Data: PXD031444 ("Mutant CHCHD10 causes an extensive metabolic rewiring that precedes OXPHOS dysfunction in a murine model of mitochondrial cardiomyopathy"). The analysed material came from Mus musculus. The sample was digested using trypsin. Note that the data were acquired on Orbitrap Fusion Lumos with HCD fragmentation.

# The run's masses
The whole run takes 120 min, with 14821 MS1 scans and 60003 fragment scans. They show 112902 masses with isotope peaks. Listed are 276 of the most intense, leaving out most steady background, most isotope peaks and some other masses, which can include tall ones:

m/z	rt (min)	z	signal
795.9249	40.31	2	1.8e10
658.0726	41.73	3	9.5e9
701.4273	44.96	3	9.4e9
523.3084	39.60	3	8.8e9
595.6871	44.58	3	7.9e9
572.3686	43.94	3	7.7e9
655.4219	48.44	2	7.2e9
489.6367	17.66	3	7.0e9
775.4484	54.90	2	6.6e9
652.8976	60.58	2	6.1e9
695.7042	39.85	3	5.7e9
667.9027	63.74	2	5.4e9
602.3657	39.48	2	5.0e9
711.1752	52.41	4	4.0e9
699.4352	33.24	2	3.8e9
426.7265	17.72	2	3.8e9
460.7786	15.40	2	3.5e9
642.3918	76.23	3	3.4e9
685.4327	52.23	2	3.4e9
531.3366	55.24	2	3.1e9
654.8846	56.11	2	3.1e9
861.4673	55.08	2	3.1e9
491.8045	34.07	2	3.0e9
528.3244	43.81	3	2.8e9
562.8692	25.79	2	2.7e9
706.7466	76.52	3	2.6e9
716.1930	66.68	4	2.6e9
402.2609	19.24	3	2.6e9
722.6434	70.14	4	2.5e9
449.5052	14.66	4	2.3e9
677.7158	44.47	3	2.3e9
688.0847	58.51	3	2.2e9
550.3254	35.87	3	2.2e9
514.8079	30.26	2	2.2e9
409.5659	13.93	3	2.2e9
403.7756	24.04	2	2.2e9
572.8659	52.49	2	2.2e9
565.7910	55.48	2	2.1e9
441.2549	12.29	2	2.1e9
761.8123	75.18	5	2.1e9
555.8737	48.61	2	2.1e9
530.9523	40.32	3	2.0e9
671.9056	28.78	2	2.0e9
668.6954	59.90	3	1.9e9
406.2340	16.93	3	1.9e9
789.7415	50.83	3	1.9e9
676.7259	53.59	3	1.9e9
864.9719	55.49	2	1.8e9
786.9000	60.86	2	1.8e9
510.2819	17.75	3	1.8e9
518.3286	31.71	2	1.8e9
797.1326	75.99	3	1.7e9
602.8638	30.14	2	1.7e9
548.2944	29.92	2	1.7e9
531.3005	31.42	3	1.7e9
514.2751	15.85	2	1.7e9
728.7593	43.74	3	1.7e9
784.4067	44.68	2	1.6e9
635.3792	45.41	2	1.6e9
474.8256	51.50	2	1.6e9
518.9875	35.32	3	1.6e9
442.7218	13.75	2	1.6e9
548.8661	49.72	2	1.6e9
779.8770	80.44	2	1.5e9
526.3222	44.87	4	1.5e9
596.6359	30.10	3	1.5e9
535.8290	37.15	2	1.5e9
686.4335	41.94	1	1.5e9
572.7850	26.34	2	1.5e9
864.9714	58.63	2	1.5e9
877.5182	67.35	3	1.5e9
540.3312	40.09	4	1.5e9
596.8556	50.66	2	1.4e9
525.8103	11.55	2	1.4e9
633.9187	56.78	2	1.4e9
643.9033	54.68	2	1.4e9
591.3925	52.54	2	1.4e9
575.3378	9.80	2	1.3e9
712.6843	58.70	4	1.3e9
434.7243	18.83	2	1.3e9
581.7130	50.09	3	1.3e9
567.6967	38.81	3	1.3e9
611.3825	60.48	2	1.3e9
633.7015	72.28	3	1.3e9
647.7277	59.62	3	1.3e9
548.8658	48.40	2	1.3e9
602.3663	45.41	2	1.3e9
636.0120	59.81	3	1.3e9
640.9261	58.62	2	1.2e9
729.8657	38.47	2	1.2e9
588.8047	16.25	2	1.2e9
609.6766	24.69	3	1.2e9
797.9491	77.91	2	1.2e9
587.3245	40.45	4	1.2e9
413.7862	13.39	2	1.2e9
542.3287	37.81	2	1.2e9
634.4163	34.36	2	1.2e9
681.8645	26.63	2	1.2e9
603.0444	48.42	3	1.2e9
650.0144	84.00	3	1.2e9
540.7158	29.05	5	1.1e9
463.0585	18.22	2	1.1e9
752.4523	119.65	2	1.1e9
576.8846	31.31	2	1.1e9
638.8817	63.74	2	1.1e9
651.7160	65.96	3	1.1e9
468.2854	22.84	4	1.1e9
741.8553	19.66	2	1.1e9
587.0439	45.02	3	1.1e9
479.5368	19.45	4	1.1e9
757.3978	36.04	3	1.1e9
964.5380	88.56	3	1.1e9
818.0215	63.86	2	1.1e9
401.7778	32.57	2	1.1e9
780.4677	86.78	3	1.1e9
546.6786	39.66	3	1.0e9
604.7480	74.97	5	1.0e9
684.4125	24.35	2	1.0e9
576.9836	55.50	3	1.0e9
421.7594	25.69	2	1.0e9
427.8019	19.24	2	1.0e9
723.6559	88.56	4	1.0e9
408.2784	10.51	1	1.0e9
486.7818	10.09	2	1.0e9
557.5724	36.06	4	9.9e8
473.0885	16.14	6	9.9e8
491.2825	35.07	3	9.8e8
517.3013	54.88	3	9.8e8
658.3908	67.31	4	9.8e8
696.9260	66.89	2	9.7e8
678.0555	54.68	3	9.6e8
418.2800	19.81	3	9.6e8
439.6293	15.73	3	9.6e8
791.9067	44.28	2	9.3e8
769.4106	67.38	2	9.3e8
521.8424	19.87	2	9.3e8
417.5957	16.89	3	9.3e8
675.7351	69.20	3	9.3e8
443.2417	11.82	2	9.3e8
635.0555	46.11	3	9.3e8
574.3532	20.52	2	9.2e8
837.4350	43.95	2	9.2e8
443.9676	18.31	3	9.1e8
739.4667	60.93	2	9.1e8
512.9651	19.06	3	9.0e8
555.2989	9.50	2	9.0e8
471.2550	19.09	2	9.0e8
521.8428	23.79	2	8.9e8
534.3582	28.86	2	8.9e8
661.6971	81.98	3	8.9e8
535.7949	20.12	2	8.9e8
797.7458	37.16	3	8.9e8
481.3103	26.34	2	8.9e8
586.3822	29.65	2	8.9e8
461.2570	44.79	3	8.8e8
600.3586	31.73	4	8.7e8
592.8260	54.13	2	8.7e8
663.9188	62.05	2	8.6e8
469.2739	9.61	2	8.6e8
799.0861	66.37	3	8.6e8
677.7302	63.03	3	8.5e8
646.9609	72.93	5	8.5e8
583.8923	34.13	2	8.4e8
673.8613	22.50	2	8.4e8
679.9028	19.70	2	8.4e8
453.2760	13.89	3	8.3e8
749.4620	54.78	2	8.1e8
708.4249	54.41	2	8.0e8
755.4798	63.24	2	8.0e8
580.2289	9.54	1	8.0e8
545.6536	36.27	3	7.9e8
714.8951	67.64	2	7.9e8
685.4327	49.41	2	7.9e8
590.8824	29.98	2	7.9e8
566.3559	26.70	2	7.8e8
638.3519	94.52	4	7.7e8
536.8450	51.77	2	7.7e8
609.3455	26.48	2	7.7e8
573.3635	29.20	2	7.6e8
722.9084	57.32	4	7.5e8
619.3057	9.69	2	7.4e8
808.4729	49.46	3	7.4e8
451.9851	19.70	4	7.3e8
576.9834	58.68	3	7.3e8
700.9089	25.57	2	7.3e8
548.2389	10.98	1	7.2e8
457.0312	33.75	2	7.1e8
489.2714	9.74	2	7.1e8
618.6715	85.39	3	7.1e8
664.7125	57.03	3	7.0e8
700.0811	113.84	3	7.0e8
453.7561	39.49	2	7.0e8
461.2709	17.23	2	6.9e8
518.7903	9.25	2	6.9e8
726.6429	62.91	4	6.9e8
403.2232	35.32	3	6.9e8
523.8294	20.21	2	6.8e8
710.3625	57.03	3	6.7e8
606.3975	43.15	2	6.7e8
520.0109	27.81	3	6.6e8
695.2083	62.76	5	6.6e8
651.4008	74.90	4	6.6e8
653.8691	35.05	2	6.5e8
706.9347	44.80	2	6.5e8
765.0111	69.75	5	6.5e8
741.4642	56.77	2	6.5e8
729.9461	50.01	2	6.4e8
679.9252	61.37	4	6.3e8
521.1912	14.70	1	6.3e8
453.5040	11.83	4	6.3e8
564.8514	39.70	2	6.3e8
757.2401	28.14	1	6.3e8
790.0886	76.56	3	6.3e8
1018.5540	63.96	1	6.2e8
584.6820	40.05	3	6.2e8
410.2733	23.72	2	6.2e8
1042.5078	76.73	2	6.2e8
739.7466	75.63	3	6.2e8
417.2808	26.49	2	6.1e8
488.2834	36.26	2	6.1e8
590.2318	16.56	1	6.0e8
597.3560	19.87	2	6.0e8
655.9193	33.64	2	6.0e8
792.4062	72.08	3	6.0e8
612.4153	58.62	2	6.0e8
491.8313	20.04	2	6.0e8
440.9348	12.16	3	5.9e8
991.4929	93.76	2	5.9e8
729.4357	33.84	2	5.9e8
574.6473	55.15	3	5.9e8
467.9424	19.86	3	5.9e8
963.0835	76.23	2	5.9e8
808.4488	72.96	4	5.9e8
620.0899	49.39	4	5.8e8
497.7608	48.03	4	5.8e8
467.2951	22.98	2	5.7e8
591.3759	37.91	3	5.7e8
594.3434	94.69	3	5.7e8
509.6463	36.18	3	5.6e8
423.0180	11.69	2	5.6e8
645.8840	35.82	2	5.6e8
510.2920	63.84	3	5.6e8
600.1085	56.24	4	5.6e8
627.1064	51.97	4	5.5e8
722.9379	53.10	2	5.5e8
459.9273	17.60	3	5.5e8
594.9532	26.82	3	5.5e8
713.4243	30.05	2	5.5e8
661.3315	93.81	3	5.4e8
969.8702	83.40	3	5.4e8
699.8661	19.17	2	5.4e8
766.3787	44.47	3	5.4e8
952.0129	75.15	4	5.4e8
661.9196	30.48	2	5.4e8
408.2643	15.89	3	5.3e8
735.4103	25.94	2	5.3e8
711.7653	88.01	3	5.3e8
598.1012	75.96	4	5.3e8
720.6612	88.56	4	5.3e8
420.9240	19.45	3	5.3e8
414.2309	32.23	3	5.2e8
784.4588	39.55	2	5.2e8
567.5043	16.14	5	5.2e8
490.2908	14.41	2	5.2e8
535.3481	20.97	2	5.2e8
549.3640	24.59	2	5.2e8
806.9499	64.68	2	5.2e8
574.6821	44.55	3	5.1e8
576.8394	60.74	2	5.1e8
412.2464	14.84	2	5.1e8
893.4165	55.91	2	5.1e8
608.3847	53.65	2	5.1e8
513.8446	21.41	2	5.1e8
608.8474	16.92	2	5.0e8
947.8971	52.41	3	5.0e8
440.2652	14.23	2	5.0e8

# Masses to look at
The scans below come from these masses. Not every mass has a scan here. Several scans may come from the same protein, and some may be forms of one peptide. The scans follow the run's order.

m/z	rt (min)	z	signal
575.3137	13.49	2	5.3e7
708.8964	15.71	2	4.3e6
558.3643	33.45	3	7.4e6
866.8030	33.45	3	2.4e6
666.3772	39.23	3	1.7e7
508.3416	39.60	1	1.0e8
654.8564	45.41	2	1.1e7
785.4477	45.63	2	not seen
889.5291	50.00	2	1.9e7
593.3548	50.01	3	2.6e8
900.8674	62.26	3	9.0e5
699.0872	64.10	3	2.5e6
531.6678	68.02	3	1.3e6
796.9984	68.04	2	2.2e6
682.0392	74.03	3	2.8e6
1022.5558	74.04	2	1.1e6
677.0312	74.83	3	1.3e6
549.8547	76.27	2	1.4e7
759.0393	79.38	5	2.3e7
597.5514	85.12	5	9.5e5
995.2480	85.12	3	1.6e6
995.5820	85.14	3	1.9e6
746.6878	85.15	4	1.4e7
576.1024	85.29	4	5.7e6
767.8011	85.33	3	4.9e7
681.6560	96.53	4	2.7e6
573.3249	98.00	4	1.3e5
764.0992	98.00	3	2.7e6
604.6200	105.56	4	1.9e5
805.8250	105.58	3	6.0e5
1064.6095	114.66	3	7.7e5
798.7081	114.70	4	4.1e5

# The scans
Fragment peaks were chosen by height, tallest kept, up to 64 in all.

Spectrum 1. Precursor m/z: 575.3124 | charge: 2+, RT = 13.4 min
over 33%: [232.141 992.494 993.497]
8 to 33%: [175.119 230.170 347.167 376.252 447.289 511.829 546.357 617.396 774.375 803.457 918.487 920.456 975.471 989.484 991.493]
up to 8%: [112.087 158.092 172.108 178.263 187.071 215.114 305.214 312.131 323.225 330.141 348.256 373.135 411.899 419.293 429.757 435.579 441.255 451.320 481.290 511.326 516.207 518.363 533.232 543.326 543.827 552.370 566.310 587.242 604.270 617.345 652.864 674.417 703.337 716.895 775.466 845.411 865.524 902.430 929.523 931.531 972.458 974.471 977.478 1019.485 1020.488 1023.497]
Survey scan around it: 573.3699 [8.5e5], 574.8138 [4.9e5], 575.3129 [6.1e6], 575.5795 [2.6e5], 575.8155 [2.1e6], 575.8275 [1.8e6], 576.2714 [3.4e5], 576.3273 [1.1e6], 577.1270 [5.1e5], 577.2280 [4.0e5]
Leading candidate: [TMTpro]-AAVAGEDGR
How sure: 99%
Assigned peaks: 175.119 [y(1)], 232.141 [y(2)], 347.167 [y(3)], 533.232 [y(5)], 604.270 [y(6)], 703.337 [y(7)], 774.375 [y(8)], 376.252 [b(1)], 447.289 [b(2)], 546.357 [b(3)], 617.396 [b(4)], 674.417 [b(5)], 803.457 [b(6)], 918.487 [b(7)], 158.092 [y(1)-17], 215.114 [y(2)-17], 330.141 [y(3)-17], 516.207 [y(5)-17], 587.242 [y(6)-17], 348.256 [a(1)], 419.293 [a(2)], 518.363 [a(3)], 775.466 [a(6)], 566.310 [p-18(2+)], 187.071 [internal-GE], 373.135 [internal-AGED], 112.087 [R-17 immonium], 305.214 [whole tag]

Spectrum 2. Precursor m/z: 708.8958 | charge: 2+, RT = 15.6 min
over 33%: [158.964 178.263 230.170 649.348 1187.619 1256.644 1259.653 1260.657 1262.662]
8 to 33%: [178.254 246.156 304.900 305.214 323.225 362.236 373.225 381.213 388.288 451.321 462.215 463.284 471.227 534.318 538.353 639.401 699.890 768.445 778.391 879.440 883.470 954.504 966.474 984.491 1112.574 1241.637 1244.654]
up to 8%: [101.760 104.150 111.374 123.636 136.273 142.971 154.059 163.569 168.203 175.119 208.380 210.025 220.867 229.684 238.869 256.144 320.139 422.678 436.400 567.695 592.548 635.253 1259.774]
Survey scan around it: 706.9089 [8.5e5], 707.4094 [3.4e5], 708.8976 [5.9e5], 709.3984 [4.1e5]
Leading candidate: [TMTpro]-GTADETSK[TMTpro]
How sure: 99%
Assigned peaks: 451.321 [y(1)], 538.353 [y(2)], 639.401 [y(3)], 768.445 [y(4)], 883.470 [y(5)], 954.504 [y(6)], 362.236 [b(1)], 463.284 [b(2)], 534.318 [b(3)], 649.348 [b(4)], 778.391 [b(5)], 879.440 [b(6)], 966.474 [b(7)], 699.890 [p-18(2+)], 305.214 [whole tag]

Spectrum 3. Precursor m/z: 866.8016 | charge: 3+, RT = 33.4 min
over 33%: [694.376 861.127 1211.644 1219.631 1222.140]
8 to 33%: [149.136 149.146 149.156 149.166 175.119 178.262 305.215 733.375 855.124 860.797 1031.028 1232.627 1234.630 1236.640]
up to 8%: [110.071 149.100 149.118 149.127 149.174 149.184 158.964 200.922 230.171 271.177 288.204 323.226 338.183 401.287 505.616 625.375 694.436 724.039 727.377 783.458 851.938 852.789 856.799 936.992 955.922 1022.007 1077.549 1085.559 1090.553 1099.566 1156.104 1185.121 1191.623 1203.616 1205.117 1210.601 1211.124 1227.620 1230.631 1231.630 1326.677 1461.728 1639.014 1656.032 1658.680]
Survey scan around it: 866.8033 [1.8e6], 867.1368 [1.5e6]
Leading candidate: [TMTpro]-FQTFSAARSSDDRLSSHLLR
How sure: 40%
Assigned peaks: 175.119 [y(1)], 288.204 [y(2)], 401.287 [y(3)], 625.375 [y(5)], 1211.644 [y(10)], 694.376 [b(10)(2+)], 1031.028 [b(16)(2+)], 1099.566 [b(17)(2+)], 1156.104 [b(18)(2+)], 271.177 [y(2)-17], 1022.007 [b(16)-18(2+)], 1090.553 [b(17)-18(2+)], 1203.616 [b(19)-18(2+)], 860.797 [p-18(3+)], 861.127 [p-17(3+)], 338.183 [internal-SHL], 110.071 [H immonium], 305.215 [whole tag]

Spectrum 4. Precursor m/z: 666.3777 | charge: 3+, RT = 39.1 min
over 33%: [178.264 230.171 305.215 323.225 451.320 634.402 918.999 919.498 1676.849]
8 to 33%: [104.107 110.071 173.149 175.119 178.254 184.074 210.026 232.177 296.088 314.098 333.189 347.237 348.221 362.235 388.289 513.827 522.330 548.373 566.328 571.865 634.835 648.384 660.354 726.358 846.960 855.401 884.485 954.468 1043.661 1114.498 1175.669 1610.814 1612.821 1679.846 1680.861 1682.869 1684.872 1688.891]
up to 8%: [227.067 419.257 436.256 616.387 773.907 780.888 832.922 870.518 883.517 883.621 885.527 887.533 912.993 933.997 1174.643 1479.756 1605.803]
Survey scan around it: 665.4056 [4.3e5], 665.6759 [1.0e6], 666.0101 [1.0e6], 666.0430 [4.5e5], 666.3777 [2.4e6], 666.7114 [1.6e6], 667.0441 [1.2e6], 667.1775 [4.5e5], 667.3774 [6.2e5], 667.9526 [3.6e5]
Leading candidate: [TMTpro]-GGFC[Carbamidomethyl]EVC[Carbamidomethyl]K[TMTpro]K[TMTpro]
How sure: 99%
Assigned peaks: 451.320 [y(1)], 883.621 [y(2)], 1043.661 [y(3)], 522.330 [y(3)(2+)], 571.865 [y(4)(2+)], 362.235 [b(1)], 419.257 [b(2)], 566.328 [b(3)], 726.358 [b(4)], 855.401 [b(5)], 954.468 [b(6)], 1114.498 [b(7)], 773.907 [b(8)(2+)], 305.215 [whole tag]

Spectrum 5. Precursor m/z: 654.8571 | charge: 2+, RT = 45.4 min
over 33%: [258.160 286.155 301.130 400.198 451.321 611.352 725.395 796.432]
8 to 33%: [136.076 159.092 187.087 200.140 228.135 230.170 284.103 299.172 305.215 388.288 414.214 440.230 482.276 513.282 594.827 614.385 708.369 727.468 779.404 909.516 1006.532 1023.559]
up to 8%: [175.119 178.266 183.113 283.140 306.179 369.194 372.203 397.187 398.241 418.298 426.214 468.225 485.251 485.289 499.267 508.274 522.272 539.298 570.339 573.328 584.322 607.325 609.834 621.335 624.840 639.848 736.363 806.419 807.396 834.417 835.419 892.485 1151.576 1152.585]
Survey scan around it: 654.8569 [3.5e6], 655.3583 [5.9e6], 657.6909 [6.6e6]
Leading candidate: VWNLANC[Carbamidomethyl]K[TMTpro]
How sure: 99%
Assigned peaks: 451.321 [y(1)], 611.352 [y(2)], 725.395 [y(3)], 796.432 [y(4)], 909.516 [y(5)], 1023.559 [y(6)], 286.155 [b(2)], 400.198 [b(3)], 513.282 [b(4)], 584.322 [b(5)], 708.369 [y(3)-17], 779.404 [y(4)-17], 892.485 [y(5)-17], 1006.532 [y(6)-17], 258.160 [a(2)], 372.203 [a(3)], 485.289 [a(4)], 200.140 [internal-NL-28], 228.135 [internal-NL], 299.172 [internal-NLA], 301.130 [internal-WN], 414.214 [internal-WNL], 485.251 [internal-WNLA], 159.092 [W immonium], 305.215 [whole tag]

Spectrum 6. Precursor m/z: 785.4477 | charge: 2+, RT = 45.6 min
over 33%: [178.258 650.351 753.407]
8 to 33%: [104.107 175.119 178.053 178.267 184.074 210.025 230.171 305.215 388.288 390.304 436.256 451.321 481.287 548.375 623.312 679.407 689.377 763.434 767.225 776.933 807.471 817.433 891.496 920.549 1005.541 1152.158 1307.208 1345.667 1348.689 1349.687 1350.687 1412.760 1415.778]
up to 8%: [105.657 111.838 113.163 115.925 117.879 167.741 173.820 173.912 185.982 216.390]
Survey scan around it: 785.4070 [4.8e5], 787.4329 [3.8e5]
Leading candidate: [TMTpro]-MVDLQNNK[TMTpro]
How sure: 99%
Assigned peaks: 451.321 [y(1)], 679.407 [y(3)], 807.471 [y(4)], 920.549 [y(5)], 436.256 [b(1)], 650.351 [b(3)], 763.434 [b(4)], 891.496 [b(5)], 1005.541 [b(6)], 776.933 [p-17(2+)], 305.215 [whole tag]

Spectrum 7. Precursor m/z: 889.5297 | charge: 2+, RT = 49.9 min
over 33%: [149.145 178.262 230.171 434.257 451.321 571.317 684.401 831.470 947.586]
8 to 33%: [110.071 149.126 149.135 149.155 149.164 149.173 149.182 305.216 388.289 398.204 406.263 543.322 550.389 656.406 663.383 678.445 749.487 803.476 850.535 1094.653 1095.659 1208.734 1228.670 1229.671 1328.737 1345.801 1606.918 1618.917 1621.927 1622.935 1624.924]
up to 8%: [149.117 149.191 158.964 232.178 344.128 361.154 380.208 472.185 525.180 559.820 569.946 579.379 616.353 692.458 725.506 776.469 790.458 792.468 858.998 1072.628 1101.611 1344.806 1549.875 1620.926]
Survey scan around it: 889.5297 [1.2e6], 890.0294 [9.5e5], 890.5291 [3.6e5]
Leading candidate: [TMTpro]-EHLFPTAQVK[TMTpro]
How sure: 99%
Assigned peaks: 451.321 [y(1)], 550.389 [y(2)], 678.445 [y(3)], 749.487 [y(4)], 850.535 [y(5)], 947.586 [y(6)], 1094.653 [y(7)], 1344.806 [y(9)], 434.257 [b(1)], 571.317 [b(2)], 684.401 [b(3)], 831.470 [b(4)], 1228.670 [b(8)], 406.263 [a(1)], 543.322 [a(2)], 656.406 [a(3)], 803.476 [a(4)], 398.204 [internal-PTAQ], 110.071 [H immonium], 305.216 [whole tag]

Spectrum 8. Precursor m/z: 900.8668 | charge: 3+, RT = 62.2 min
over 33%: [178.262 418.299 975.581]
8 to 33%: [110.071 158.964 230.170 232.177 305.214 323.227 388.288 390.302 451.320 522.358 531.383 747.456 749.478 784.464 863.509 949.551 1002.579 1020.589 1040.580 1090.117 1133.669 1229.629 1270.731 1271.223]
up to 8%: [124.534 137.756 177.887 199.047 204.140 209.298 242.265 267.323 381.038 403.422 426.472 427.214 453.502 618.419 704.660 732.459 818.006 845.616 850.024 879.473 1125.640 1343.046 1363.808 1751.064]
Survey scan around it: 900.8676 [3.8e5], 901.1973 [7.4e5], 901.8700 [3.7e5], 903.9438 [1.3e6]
Leading candidate: [TMTpro]-LISETTAIC[Carbamidomethyl]K[TMTpro]PEQVAK[TMTpro]
How sure: 99%
Assigned peaks: 451.320 [y(1)], 522.358 [y(2)], 749.478 [y(4)], 975.581 [y(6)], 784.464 [y(8)(2+)], 418.299 [b(1)], 531.383 [b(2)], 618.419 [b(3)], 747.456 [b(4)], 949.551 [b(6)], 1020.589 [b(7)], 1133.669 [b(8)], 863.509 [b(10)(2+)], 1040.580 [b(13)(2+)], 1090.117 [b(14)(2+)], 1125.640 [b(15)(2+)], 732.459 [y(4)-17], 1002.579 [b(7)-18], 390.302 [a(1)], 305.214 [whole tag]

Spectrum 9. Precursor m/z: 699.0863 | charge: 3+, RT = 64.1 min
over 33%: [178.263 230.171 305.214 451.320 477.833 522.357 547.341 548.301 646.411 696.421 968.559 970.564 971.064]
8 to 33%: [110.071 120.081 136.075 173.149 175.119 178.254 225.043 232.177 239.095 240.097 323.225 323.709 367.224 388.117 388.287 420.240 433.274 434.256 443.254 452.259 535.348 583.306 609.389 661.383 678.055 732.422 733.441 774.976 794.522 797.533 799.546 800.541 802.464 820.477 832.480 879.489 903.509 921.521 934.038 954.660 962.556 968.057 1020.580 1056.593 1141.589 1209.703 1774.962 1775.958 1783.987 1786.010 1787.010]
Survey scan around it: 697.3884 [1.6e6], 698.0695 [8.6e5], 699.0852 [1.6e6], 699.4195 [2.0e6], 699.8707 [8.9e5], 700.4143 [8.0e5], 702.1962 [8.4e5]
Leading candidate: [TMTpro]-QDIAFFDAK[TMTpro]K[TMTpro]
How sure: 95%
Assigned peaks: 451.320 [y(1)], 954.660 [y(3)], 477.833 [y(3)(2+)], 535.348 [y(4)(2+)], 433.274 [b(1)], 548.301 [b(2)], 661.383 [b(3)], 732.422 [b(4)], 879.489 [b(5)], 1141.589 [b(7)], 120.081 [F immonium], 305.214 [whole tag]
Probable second peptide in the scan: [TMTpro]-ELVSSTVSGAQEM[Oxidation]VSSSVSSAK[TMTpro], charge 4, m/z 699.37; its peaks: 522.357 [y(2)], 547.341 [b(2)], 609.389 [y(3)], 646.411 [b(3)], 696.421 [y(4)], 733.441 [b(4)], 820.477 [b(5)], 921.521 [b(6)], 1056.593 [y(8)]

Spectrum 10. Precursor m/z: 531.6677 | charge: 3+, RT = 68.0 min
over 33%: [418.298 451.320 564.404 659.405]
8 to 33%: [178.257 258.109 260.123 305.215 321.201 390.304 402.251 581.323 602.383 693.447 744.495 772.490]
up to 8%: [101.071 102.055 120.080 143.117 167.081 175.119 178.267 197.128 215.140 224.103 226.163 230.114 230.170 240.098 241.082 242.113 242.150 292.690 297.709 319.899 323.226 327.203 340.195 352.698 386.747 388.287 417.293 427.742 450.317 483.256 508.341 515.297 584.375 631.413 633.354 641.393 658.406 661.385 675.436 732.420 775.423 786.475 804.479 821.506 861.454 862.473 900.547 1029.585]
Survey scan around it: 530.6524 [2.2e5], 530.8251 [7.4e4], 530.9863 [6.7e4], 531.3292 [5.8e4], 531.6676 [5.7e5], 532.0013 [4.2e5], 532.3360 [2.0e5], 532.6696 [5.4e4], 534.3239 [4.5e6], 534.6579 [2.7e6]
Leading candidate: [TMTpro]-IPSGLQELK[TMTpro]
How sure: 99%
Assigned peaks: 451.320 [y(1)], 226.163 [y(1)(2+)], 564.404 [y(2)], 693.447 [y(3)], 821.506 [y(4)], 418.298 [b(1)], 602.383 [b(3)], 659.405 [b(4)], 772.490 [b(5)], 900.547 [b(6)], 1029.585 [b(7)], 675.436 [y(3)-18], 804.479 [y(4)-17], 402.251 [y(4)-18(2+)], 584.375 [b(3)-18], 641.393 [b(4)-18], 390.304 [a(1)], 631.413 [a(4)], 744.495 [a(5)], 224.103 [internal-PSG-18], 230.114 [internal-QE-28], 240.098 [internal-QE-18], 242.113 [internal-PSG], 242.150 [internal-LQ], 258.109 [internal-QE], 483.256 [internal-PSGLQ], 101.071 [Q immonium], 102.055 [E immonium], 305.215 [whole tag]

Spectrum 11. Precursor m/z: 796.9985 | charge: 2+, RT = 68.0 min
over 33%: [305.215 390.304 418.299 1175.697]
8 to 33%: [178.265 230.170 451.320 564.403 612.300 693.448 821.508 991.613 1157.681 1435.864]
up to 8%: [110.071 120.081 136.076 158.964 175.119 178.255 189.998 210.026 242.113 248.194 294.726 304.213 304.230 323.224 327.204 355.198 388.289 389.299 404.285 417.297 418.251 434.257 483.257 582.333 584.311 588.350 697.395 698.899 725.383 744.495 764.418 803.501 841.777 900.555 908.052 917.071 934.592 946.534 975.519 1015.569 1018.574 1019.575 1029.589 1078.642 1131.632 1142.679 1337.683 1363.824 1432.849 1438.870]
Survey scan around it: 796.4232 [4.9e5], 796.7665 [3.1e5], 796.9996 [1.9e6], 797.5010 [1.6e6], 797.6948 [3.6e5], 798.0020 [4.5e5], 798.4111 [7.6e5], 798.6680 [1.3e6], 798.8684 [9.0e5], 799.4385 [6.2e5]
The same neutral mass as scan 10, at another charge and at about the same time. The peaks in common include scan 10's b(1), b(6), b(7), y(1), y(2), y(3) and y(4).
Leading candidate: [TMTpro]-IPSGLQELK[TMTpro]
How sure: 99%
Assigned peaks: 451.320 [y(1)], 564.403 [y(2)], 693.448 [y(3)], 821.508 [y(4)], 934.592 [y(5)], 991.613 [y(6)], 1078.642 [y(7)], 1175.697 [y(8)], 588.350 [y(8)(2+)], 418.299 [b(1)], 900.555 [b(6)], 1029.589 [b(7)], 1142.679 [b(8)], 803.501 [y(4)-18], 1157.681 [y(8)-18], 390.304 [a(1)], 242.113 [internal-PSG], 355.198 [internal-PSGL], 483.257 [internal-PSGLQ], 612.300 [internal-PSGLQE], 305.215 [whole tag]

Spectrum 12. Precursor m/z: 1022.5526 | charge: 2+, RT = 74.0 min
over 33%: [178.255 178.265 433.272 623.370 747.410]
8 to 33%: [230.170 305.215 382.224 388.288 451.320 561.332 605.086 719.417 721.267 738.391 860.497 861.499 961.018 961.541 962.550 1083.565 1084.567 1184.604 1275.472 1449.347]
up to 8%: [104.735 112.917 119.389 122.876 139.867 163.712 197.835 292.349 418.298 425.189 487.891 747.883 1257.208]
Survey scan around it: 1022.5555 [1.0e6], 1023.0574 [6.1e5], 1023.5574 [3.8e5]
Leading candidate: [TMTpro]-QQWITPFTN[Deamidated]GDK[TMTpro]
How sure: 99%
Assigned peaks: 451.320 [y(1)], 623.370 [y(3)], 738.391 [y(4)], 1083.565 [y(7)], 1184.604 [y(8)], 433.272 [b(1)], 561.332 [b(2)], 747.410 [b(3)], 860.497 [b(4)], 961.541 [b(5)], 719.417 [a(3)], 305.215 [whole tag], 861.499 [b(4) M+1], 962.550 [b(5) M+1]

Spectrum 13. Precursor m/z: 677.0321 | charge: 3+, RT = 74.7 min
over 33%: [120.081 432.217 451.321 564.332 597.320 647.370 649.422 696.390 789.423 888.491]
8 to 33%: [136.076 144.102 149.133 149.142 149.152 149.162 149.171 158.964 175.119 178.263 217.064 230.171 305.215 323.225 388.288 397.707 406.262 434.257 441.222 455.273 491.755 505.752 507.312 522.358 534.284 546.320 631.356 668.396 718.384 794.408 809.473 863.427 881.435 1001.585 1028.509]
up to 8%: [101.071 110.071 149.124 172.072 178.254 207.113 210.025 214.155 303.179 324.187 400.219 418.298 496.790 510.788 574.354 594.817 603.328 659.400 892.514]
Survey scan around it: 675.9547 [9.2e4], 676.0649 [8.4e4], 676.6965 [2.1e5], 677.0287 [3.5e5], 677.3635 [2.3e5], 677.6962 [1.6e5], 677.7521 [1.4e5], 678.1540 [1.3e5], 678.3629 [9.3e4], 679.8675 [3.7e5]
Leading candidate: [TMTpro]-GGDLM[Oxidation]SFLVASQTVQR
How sure: 99%
Assigned peaks: 175.119 [y(1)], 303.179 [y(2)], 631.356 [y(5)], 718.384 [y(6)], 789.423 [y(7)], 888.491 [y(8)], 1001.585 [y(9)], 534.284 [b(3)], 647.370 [b(4)], 794.408 [b(5)], 881.435 [b(6)], 1028.509 [b(7)], 863.427 [b(6)-18], 101.071 [Q immonium], 120.081 [F immonium], 305.215 [whole tag]

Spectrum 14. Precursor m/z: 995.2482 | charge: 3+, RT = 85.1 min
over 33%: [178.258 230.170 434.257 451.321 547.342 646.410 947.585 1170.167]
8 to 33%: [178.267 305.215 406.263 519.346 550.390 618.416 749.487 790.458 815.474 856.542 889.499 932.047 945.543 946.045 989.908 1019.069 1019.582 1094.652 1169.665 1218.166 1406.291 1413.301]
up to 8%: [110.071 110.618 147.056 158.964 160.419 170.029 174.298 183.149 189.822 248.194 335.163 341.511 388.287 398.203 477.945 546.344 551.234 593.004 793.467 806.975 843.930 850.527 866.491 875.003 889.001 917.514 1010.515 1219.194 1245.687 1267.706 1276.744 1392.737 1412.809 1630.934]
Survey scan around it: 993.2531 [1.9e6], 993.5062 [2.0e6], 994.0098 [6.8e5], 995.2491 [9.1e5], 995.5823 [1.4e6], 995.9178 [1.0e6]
Against scan 7, this peptide measures about 1205.68 Da heavier. The peaks in common include scan 7's b(1), y(1), y(2), y(4), y(5), y(6) and y(7).
Leading candidate: [TMTpro]-ELVPIAAQLDREHLFPTAQVK[TMTpro]
How sure: 99%
Assigned peaks: 451.321 [y(1)], 550.390 [y(2)], 749.487 [y(4)], 850.527 [y(5)], 947.585 [y(6)], 1094.652 [y(7)], 815.474 [y(11)(2+)], 1169.665 [y(18)(2+)], 1219.194 [y(19)(2+)], 434.257 [b(1)], 547.342 [b(2)], 646.410 [b(3)], 856.542 [b(5)], 889.001 [b(13)(2+)], 945.543 [b(14)(2+)], 1019.069 [b(15)(2+)], 406.263 [a(1)], 519.346 [a(2)], 618.416 [a(3)], 398.203 [internal-PTAQ], 110.071 [H immonium], 305.215 [whole tag], 889.499 [b(13)(2+) M+1], 946.045 [b(14)(2+) M+1]

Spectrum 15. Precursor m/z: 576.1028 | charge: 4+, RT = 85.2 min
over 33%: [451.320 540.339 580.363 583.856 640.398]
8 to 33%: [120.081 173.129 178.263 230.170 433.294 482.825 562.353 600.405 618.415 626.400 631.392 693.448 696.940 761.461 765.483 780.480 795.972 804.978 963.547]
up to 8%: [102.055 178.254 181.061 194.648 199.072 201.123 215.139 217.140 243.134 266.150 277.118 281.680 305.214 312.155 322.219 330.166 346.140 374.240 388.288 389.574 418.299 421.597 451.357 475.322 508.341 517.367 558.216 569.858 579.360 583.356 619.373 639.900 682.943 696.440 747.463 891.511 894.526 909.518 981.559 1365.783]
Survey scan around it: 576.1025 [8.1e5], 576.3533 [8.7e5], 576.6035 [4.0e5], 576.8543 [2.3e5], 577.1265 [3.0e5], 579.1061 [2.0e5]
Leading candidate: [TMTpro]-QK[TMTpro]VDSLLESLEK[TMTpro]
How sure: 99%
Assigned peaks: 451.320 [y(1)], 580.363 [y(2)], 693.448 [y(3)], 780.480 [y(4)], 909.518 [y(5)], 433.294 [b(2)(2+)], 482.825 [b(3)(2+)], 540.339 [b(4)(2+)], 583.856 [b(5)(2+)], 640.398 [b(6)(2+)], 696.940 [b(7)(2+)], 761.461 [b(8)(2+)], 804.978 [b(9)(2+)], 562.353 [y(2)-18], 281.680 [y(2)-18(2+)], 891.511 [y(5)-18], 631.392 [b(6)-18(2+)], 795.972 [b(9)-18(2+)], 173.129 [internal-SL-28], 201.123 [internal-SL], 215.139 [internal-LE-28], 243.134 [internal-LE], 312.155 [internal-LES-18], 330.166 [internal-LES], 102.055 [E immonium], 305.214 [whole tag]

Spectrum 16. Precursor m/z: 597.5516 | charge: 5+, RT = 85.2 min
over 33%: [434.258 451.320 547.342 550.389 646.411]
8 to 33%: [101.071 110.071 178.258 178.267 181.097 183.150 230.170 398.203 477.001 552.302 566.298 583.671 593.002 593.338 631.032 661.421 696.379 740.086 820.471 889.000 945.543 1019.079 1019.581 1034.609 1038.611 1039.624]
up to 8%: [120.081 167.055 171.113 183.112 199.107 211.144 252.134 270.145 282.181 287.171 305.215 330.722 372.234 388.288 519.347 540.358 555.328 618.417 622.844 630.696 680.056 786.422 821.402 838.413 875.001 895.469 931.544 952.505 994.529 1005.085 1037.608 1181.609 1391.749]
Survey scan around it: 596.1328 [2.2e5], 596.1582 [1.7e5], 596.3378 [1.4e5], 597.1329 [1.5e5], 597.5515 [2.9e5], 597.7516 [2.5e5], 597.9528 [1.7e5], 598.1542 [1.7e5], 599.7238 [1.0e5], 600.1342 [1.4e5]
The same neutral mass as scan 14, in a different charge state and at about the same time. Shared peaks include scan 14's b(1), b(2), b(3), b(13)(2+), b(14)(2+), b(15)(2+), y(1) and y(2).
Leading candidate: [TMTpro]-ELVPIAAQLDREHLFPTAQVK[TMTpro]
How sure: 90%
Assigned peaks: 451.320 [y(1)], 550.389 [y(2)], 434.258 [b(1)], 547.342 [b(2)], 646.411 [b(3)], 820.471 [b(12)(2+)], 889.000 [b(13)(2+)], 593.002 [b(13)(3+)], 945.543 [b(14)(2+)], 630.696 [b(14)(3+)], 1019.079 [b(15)(2+)], 661.421 [y(3)-17], 519.347 [a(2)], 618.417 [a(3)], 171.113 [internal-PT-28], 181.097 [internal-PT-18], 183.150 [internal-PI-28], 199.107 [internal-PT], 211.144 [internal-PI], 252.134 [internal-PTA-18], 270.145 [internal-PTA], 282.181 [internal-PIA], 398.203 [internal-PTAQ], 101.071 [Q immonium], 110.071 [H immonium], 120.081 [F immonium], 305.215 [whole tag], 593.338 [b(13)(3+) M+1], 631.032 [b(14)(3+) M+1], 1019.581 [b(15)(2+) M+1]

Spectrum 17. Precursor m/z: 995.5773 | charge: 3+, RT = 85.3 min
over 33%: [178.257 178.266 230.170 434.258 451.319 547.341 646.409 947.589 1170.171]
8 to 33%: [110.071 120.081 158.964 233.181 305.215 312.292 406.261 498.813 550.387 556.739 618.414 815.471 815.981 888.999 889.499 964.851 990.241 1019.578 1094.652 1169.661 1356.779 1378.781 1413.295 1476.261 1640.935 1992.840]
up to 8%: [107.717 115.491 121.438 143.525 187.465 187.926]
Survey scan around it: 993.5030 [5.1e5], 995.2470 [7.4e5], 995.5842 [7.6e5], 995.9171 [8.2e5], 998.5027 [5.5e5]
Against scan 14, this peptide measures about 0.99 Da heavier. Recurring here: scan 14's b(1), b(2), b(3), y(1), y(2), y(6), y(7) and y(11)(2+). Shifted by that mass, divided by the ion's charge: scan 14's b(13)(2+) to 889.499, b(15)(2+) to 1019.578, y(18)(2+) to 1170.171.
Leading candidate: [TMTpro]-ELVPIAAQ[Deamidated]LDREHLFPTAQVK[TMTpro]
How sure: 85%
Assigned peaks: 451.319 [y(1)], 550.387 [y(2)], 947.589 [y(6)], 1094.652 [y(7)], 815.471 [y(11)(2+)], 1170.171 [y(18)(2+)], 434.258 [b(1)], 547.341 [b(2)], 646.409 [b(3)], 1640.935 [b(12)], 889.499 [b(13)(2+)], 1019.578 [b(15)(2+)], 406.261 [a(1)], 618.414 [a(3)], 110.071 [H immonium], 120.081 [F immonium], 305.215 [whole tag]

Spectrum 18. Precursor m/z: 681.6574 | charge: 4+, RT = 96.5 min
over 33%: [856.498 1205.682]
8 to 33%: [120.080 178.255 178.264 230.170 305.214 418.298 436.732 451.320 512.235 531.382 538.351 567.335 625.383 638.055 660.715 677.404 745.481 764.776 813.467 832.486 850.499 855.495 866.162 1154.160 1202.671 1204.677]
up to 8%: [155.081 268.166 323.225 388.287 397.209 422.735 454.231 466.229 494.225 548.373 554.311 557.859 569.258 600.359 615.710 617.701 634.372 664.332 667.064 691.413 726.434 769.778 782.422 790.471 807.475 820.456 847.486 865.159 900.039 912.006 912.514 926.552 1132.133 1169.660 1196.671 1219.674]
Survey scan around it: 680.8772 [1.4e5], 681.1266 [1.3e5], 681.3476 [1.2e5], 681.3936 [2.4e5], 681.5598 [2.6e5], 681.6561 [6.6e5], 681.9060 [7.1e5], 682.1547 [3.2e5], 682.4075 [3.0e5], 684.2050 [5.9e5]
Leading candidate: [TMTpro]-IIVDELK[TMTpro]QEVISTSSK[TMTpro] plus a sodium ion in place of a proton (+21.982 Da), site not determined
How sure: 90%
Assigned peaks: 451.320 [y(1)], 538.351 [y(2)], 625.383 [y(3)], 726.434 [y(4)], 813.467 [y(5)], 926.552 [y(6)], 418.298 [b(1)], 531.382 [b(2)], 745.481 [b(4)], 856.498 [b(5)-18], 677.404 [p-17(4+)], 305.214 [whole tag]

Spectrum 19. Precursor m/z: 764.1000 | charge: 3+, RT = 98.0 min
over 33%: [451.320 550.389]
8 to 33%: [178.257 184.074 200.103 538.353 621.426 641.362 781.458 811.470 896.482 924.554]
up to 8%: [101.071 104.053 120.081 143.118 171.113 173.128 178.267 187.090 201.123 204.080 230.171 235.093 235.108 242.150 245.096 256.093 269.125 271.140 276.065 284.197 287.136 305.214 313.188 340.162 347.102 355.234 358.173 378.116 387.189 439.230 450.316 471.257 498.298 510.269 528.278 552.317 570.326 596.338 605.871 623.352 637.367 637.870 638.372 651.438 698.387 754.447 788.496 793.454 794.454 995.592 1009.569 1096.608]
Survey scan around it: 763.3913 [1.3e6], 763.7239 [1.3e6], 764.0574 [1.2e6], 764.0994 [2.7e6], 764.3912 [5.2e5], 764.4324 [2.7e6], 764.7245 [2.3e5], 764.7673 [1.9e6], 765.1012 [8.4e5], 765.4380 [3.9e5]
Leading candidate: IGIASQALGIAQASLDC[Carbamidomethyl]AVK[TMTpro]
How sure: 99%
Assigned peaks: 451.320 [y(1)], 550.389 [y(2)], 621.426 [y(3)], 781.458 [y(4)], 896.482 [y(5)], 1009.569 [y(6)], 1096.608 [y(7)], 171.113 [b(2)], 284.197 [b(3)], 355.234 [b(4)], 570.326 [b(6)], 641.362 [b(7)], 754.447 [b(8)], 811.470 [b(9)], 924.554 [b(10)], 995.592 [b(11)], 552.317 [b(6)-18], 623.352 [b(7)-18], 793.454 [b(9)-18], 143.118 [a(2)], 173.128 [internal-SL-28], 200.103 [internal-QA], 201.123 [internal-SL], 242.150 [internal-GIA], 269.125 [internal-ASQ-18], 271.140 [internal-AQA], 276.065 [internal-DC[Carbamidomethyl]], 287.136 [internal-ASQ], 313.188 [internal-QAL], 347.102 [internal-DC[Carbamidomethyl]A], 358.173 [internal-ASQA], 387.189 [internal-ASLD], 101.071 [Q immonium], 305.214 [whole tag], 794.454 [b(9)-18 M+1]

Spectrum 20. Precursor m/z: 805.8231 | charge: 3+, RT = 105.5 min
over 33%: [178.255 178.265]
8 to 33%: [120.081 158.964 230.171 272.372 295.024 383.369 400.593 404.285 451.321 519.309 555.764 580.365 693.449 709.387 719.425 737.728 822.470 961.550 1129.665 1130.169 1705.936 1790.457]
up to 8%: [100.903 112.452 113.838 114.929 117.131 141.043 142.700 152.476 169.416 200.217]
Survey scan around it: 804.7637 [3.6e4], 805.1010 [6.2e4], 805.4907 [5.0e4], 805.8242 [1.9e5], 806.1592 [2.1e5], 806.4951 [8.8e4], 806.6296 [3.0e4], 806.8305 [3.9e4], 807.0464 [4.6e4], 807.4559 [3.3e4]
Leading candidate: [TMTpro]-VDSLLESLEK[TMTpro]IEK[TMTpro]
How sure: 99%
Assigned peaks: 451.321 [y(1)], 580.365 [y(2)], 693.449 [y(3)], 404.285 [b(1)], 519.309 [b(2)], 719.425 [b(4)], 961.550 [b(6)]

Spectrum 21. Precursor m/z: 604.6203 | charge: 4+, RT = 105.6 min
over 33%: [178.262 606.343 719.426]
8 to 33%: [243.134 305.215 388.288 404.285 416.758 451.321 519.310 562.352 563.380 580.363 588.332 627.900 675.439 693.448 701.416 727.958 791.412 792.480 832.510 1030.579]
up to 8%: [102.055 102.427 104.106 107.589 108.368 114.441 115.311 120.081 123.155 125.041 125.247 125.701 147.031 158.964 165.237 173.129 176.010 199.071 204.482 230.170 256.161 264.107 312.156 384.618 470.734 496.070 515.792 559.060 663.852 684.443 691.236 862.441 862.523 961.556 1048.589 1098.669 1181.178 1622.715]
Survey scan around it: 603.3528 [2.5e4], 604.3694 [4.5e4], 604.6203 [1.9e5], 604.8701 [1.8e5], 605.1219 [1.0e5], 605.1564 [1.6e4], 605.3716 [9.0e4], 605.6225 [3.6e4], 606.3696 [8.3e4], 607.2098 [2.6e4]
The same neutral mass as scan 20, in a different charge state and at about the same time. Recurring here: that scan's b(1), b(2), b(4), b(6), y(1), y(2) and y(3).
Leading candidate: [TMTpro]-VDSLLESLEK[TMTpro]IEK[TMTpro]
How sure: 99%
Assigned peaks: 451.321 [y(1)], 580.363 [y(2)], 693.448 [y(3)], 563.380 [y(4)(2+)], 627.900 [y(5)(2+)], 684.443 [y(6)(2+)], 727.958 [y(7)(2+)], 792.480 [y(8)(2+)], 404.285 [b(1)], 519.310 [b(2)], 606.343 [b(3)], 719.426 [b(4)], 832.510 [b(5)], 961.556 [b(6)], 1048.589 [b(7)], 562.352 [y(2)-18], 675.439 [y(3)-18], 588.332 [b(3)-18], 701.416 [b(4)-18], 1030.579 [b(7)-18], 243.134 [internal-LE], 102.055 [E immonium], 305.215 [whole tag]

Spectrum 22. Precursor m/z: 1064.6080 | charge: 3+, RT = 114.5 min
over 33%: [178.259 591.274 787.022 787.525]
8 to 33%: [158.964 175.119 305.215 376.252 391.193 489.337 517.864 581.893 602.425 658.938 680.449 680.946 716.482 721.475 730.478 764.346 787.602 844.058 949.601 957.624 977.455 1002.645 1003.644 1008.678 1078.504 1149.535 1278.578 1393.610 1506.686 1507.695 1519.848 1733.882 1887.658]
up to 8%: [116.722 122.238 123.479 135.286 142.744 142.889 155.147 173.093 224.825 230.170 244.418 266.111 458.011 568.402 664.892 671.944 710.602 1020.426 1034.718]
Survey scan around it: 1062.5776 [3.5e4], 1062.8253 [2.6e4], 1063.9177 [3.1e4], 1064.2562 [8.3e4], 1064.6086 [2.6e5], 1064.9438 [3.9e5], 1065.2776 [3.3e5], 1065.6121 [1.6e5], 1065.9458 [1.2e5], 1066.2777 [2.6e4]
Leading candidate: [TMTpro]-ALIK[TMTpro]QPTVLILDEATSALDAESER
How sure: 99%
Assigned peaks: 175.119 [y(1)], 391.193 [y(3)], 591.274 [y(5)], 977.455 [y(9)], 1078.504 [y(10)], 1149.535 [y(11)], 1278.578 [y(12)], 1393.610 [y(13)], 1506.686 [y(14)], 376.252 [b(1)], 489.337 [b(2)], 602.425 [b(3)], 1034.718 [b(4)], 517.864 [b(4)(2+)], 581.893 [b(5)(2+)], 680.946 [b(7)(2+)], 730.478 [b(8)(2+)], 787.022 [b(9)(2+)], 957.624 [b(12)(2+)], 671.944 [b(7)-18(2+)], 721.475 [b(8)-18(2+)], 173.093 [internal-AT], 305.215 [whole tag], 787.525 [b(9)(2+) M+1], 1507.695 [y(14) M+1]

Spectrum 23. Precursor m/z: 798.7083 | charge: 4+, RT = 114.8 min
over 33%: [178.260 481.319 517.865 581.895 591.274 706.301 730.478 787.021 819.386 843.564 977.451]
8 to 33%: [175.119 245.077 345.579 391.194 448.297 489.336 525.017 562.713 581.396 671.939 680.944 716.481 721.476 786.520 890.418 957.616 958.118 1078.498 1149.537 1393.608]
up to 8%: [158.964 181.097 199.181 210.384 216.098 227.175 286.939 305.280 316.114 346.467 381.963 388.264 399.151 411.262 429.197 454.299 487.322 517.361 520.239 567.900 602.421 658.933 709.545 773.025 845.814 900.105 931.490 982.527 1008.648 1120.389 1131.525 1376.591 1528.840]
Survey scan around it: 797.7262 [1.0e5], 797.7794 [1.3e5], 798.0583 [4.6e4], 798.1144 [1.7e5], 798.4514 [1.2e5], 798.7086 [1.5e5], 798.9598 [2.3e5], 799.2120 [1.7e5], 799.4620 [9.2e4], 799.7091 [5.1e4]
Same neutral mass as scan 22, at another charge and at about the same time. Shared peaks include scan 22's b(12)(2+), y(1), y(3), y(5), y(9), y(10), y(11) and y(13).
Leading candidate: [TMTpro]-ALIK[TMTpro]QPTVLILDEATSALDAESER
How sure: 99%
Assigned peaks: 175.119 [y(1)], 391.194 [y(3)], 520.239 [y(4)], 591.274 [y(5)], 706.301 [y(6)], 819.386 [y(7)], 890.418 [y(8)], 977.451 [y(9)], 1078.498 [y(10)], 1149.537 [y(11)], 1393.608 [y(13)], 489.336 [b(2)], 602.421 [b(3)], 517.865 [b(4)(2+)], 581.895 [b(5)(2+)], 680.944 [b(7)(2+)], 730.478 [b(8)(2+)], 787.021 [b(9)(2+)], 843.564 [b(10)(2+)], 900.105 [b(11)(2+)], 957.616 [b(12)(2+)], 1131.525 [y(11)-18], 1376.591 [y(13)-17], 671.939 [b(7)-18(2+)], 721.476 [b(8)-18(2+)], 199.181 [internal-LI-28], 227.175 [internal-LI], 245.077 [internal-DE], 316.114 [internal-DEA], 411.262 [internal-PTVL], 429.197 [internal-LDEA], 958.118 [b(12)(2+) M+1]

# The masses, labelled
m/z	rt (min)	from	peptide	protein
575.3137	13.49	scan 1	[TMTpro]-AAVAGEDGR	Hnrnpc
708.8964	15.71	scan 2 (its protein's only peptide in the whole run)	[TMTpro]-GTADETSK[TMTpro]	Ap2m1 (rests on one peptide)
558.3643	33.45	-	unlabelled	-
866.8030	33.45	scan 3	[TMTpro]-FQTFSAARSSDDRLSSHLLR (only a guess)	Abcb8, if the peptide is right
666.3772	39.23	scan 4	[TMTpro]-GGFC[Carbamidomethyl]EVC[Carbamidomethyl]K[TMTpro]K[TMTpro]	Psap
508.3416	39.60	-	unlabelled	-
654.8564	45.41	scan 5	VWNLANC[Carbamidomethyl]K[TMTpro]	Rack1
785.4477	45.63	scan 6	[TMTpro]-MVDLQNNK[TMTpro]	Aspn
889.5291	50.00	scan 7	[TMTpro]-EHLFPTAQVK[TMTpro]	Acads
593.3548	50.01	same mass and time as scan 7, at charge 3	[TMTpro]-EHLFPTAQVK[TMTpro]	Acads
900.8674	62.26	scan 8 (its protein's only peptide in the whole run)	[TMTpro]-LISETTAIC[Carbamidomethyl]K[TMTpro]PEQVAK[TMTpro]	Kdsr (rests on one peptide)
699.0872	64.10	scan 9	[TMTpro]-QDIAFFDAK[TMTpro]K[TMTpro]	Abcb8
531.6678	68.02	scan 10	[TMTpro]-IPSGLQELK[TMTpro]	Aspn
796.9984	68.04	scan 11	[TMTpro]-IPSGLQELK[TMTpro]	Aspn
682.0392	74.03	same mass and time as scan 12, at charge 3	[TMTpro]-QQWITPFTN[Deamidated]GDK[TMTpro]	Acads
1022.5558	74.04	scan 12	[TMTpro]-QQWITPFTN[Deamidated]GDK[TMTpro]	Acads
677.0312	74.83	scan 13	[TMTpro]-GGDLM[Oxidation]SFLVASQTVQR	Abcb8
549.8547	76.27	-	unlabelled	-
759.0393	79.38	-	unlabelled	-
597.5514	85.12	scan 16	[TMTpro]-ELVPIAAQLDREHLFPTAQVK[TMTpro]	Acads
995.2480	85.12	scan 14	[TMTpro]-ELVPIAAQLDREHLFPTAQVK[TMTpro]	Acads
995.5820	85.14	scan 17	[TMTpro]-ELVPIAAQ[Deamidated]LDREHLFPTAQVK[TMTpro]	Acads
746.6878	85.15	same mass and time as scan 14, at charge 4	[TMTpro]-ELVPIAAQLDREHLFPTAQVK[TMTpro]	Acads
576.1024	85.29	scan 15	[TMTpro]-QK[TMTpro]VDSLLESLEK[TMTpro]	Hnrnpc
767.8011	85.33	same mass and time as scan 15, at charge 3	[TMTpro]-QK[TMTpro]VDSLLESLEK[TMTpro]	Hnrnpc
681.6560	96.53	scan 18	[TMTpro]-IIVDELK[TMTpro]QEVISTSSK[TMTpro] and a sodium ion in place of a proton (+21.982 Da), position not fixed by the fragments	Rack1
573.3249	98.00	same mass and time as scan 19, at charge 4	IGIASQALGIAQASLDC[Carbamidomethyl]AVK[TMTpro]	Acads
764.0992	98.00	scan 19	IGIASQALGIAQASLDC[Carbamidomethyl]AVK[TMTpro]	Acads
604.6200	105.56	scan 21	[TMTpro]-VDSLLESLEK[TMTpro]IEK[TMTpro]	Hnrnpc
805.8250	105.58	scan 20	[TMTpro]-VDSLLESLEK[TMTpro]IEK[TMTpro]	Hnrnpc
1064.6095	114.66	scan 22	[TMTpro]-ALIK[TMTpro]QPTVLILDEATSALDAESER	Abcb8
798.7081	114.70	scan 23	[TMTpro]-ALIK[TMTpro]QPTVLILDEATSALDAESER	Abcb8

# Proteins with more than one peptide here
- Scans 1, 15, 20 and 21: 3 peptides of Heterogeneous nuclear ribonucleoproteins C1/C2 (Hnrnpc, Q9Z204). These scans cover residues 65-73 and 206-220 of its 313 residues.
- Scans 5 and 18: 2 peptides of Small ribosomal subunit protein RACK1 (Rack1, P68040). These scans cover residues 176-183 and 265-280 of its 317 residues.
- Scans 6, 10 and 11: 2 peptides of Asporin (Aspn, Q99MQ4). These scans cover residues 99-106 and 297-305 of its 373 residues.
- Scans 7, 12, 14, 16, 17 and 19: 4 peptides of Short-chain specific acyl-CoA dehydrogenase, mitochondrial (Acads, Q07417). These scans cover residues 52-72, 137-148 and 273-292 of its 412 residues.
- Scans 9, 13, 22 and 23: 3 peptides of Mitochondrial potassium channel ATP-binding subunit (Abcb8, Q9CXJ4). These scans cover residues 220-229, 390-405 and 607-630 of its 717 residues. Scan 3 may belong here too.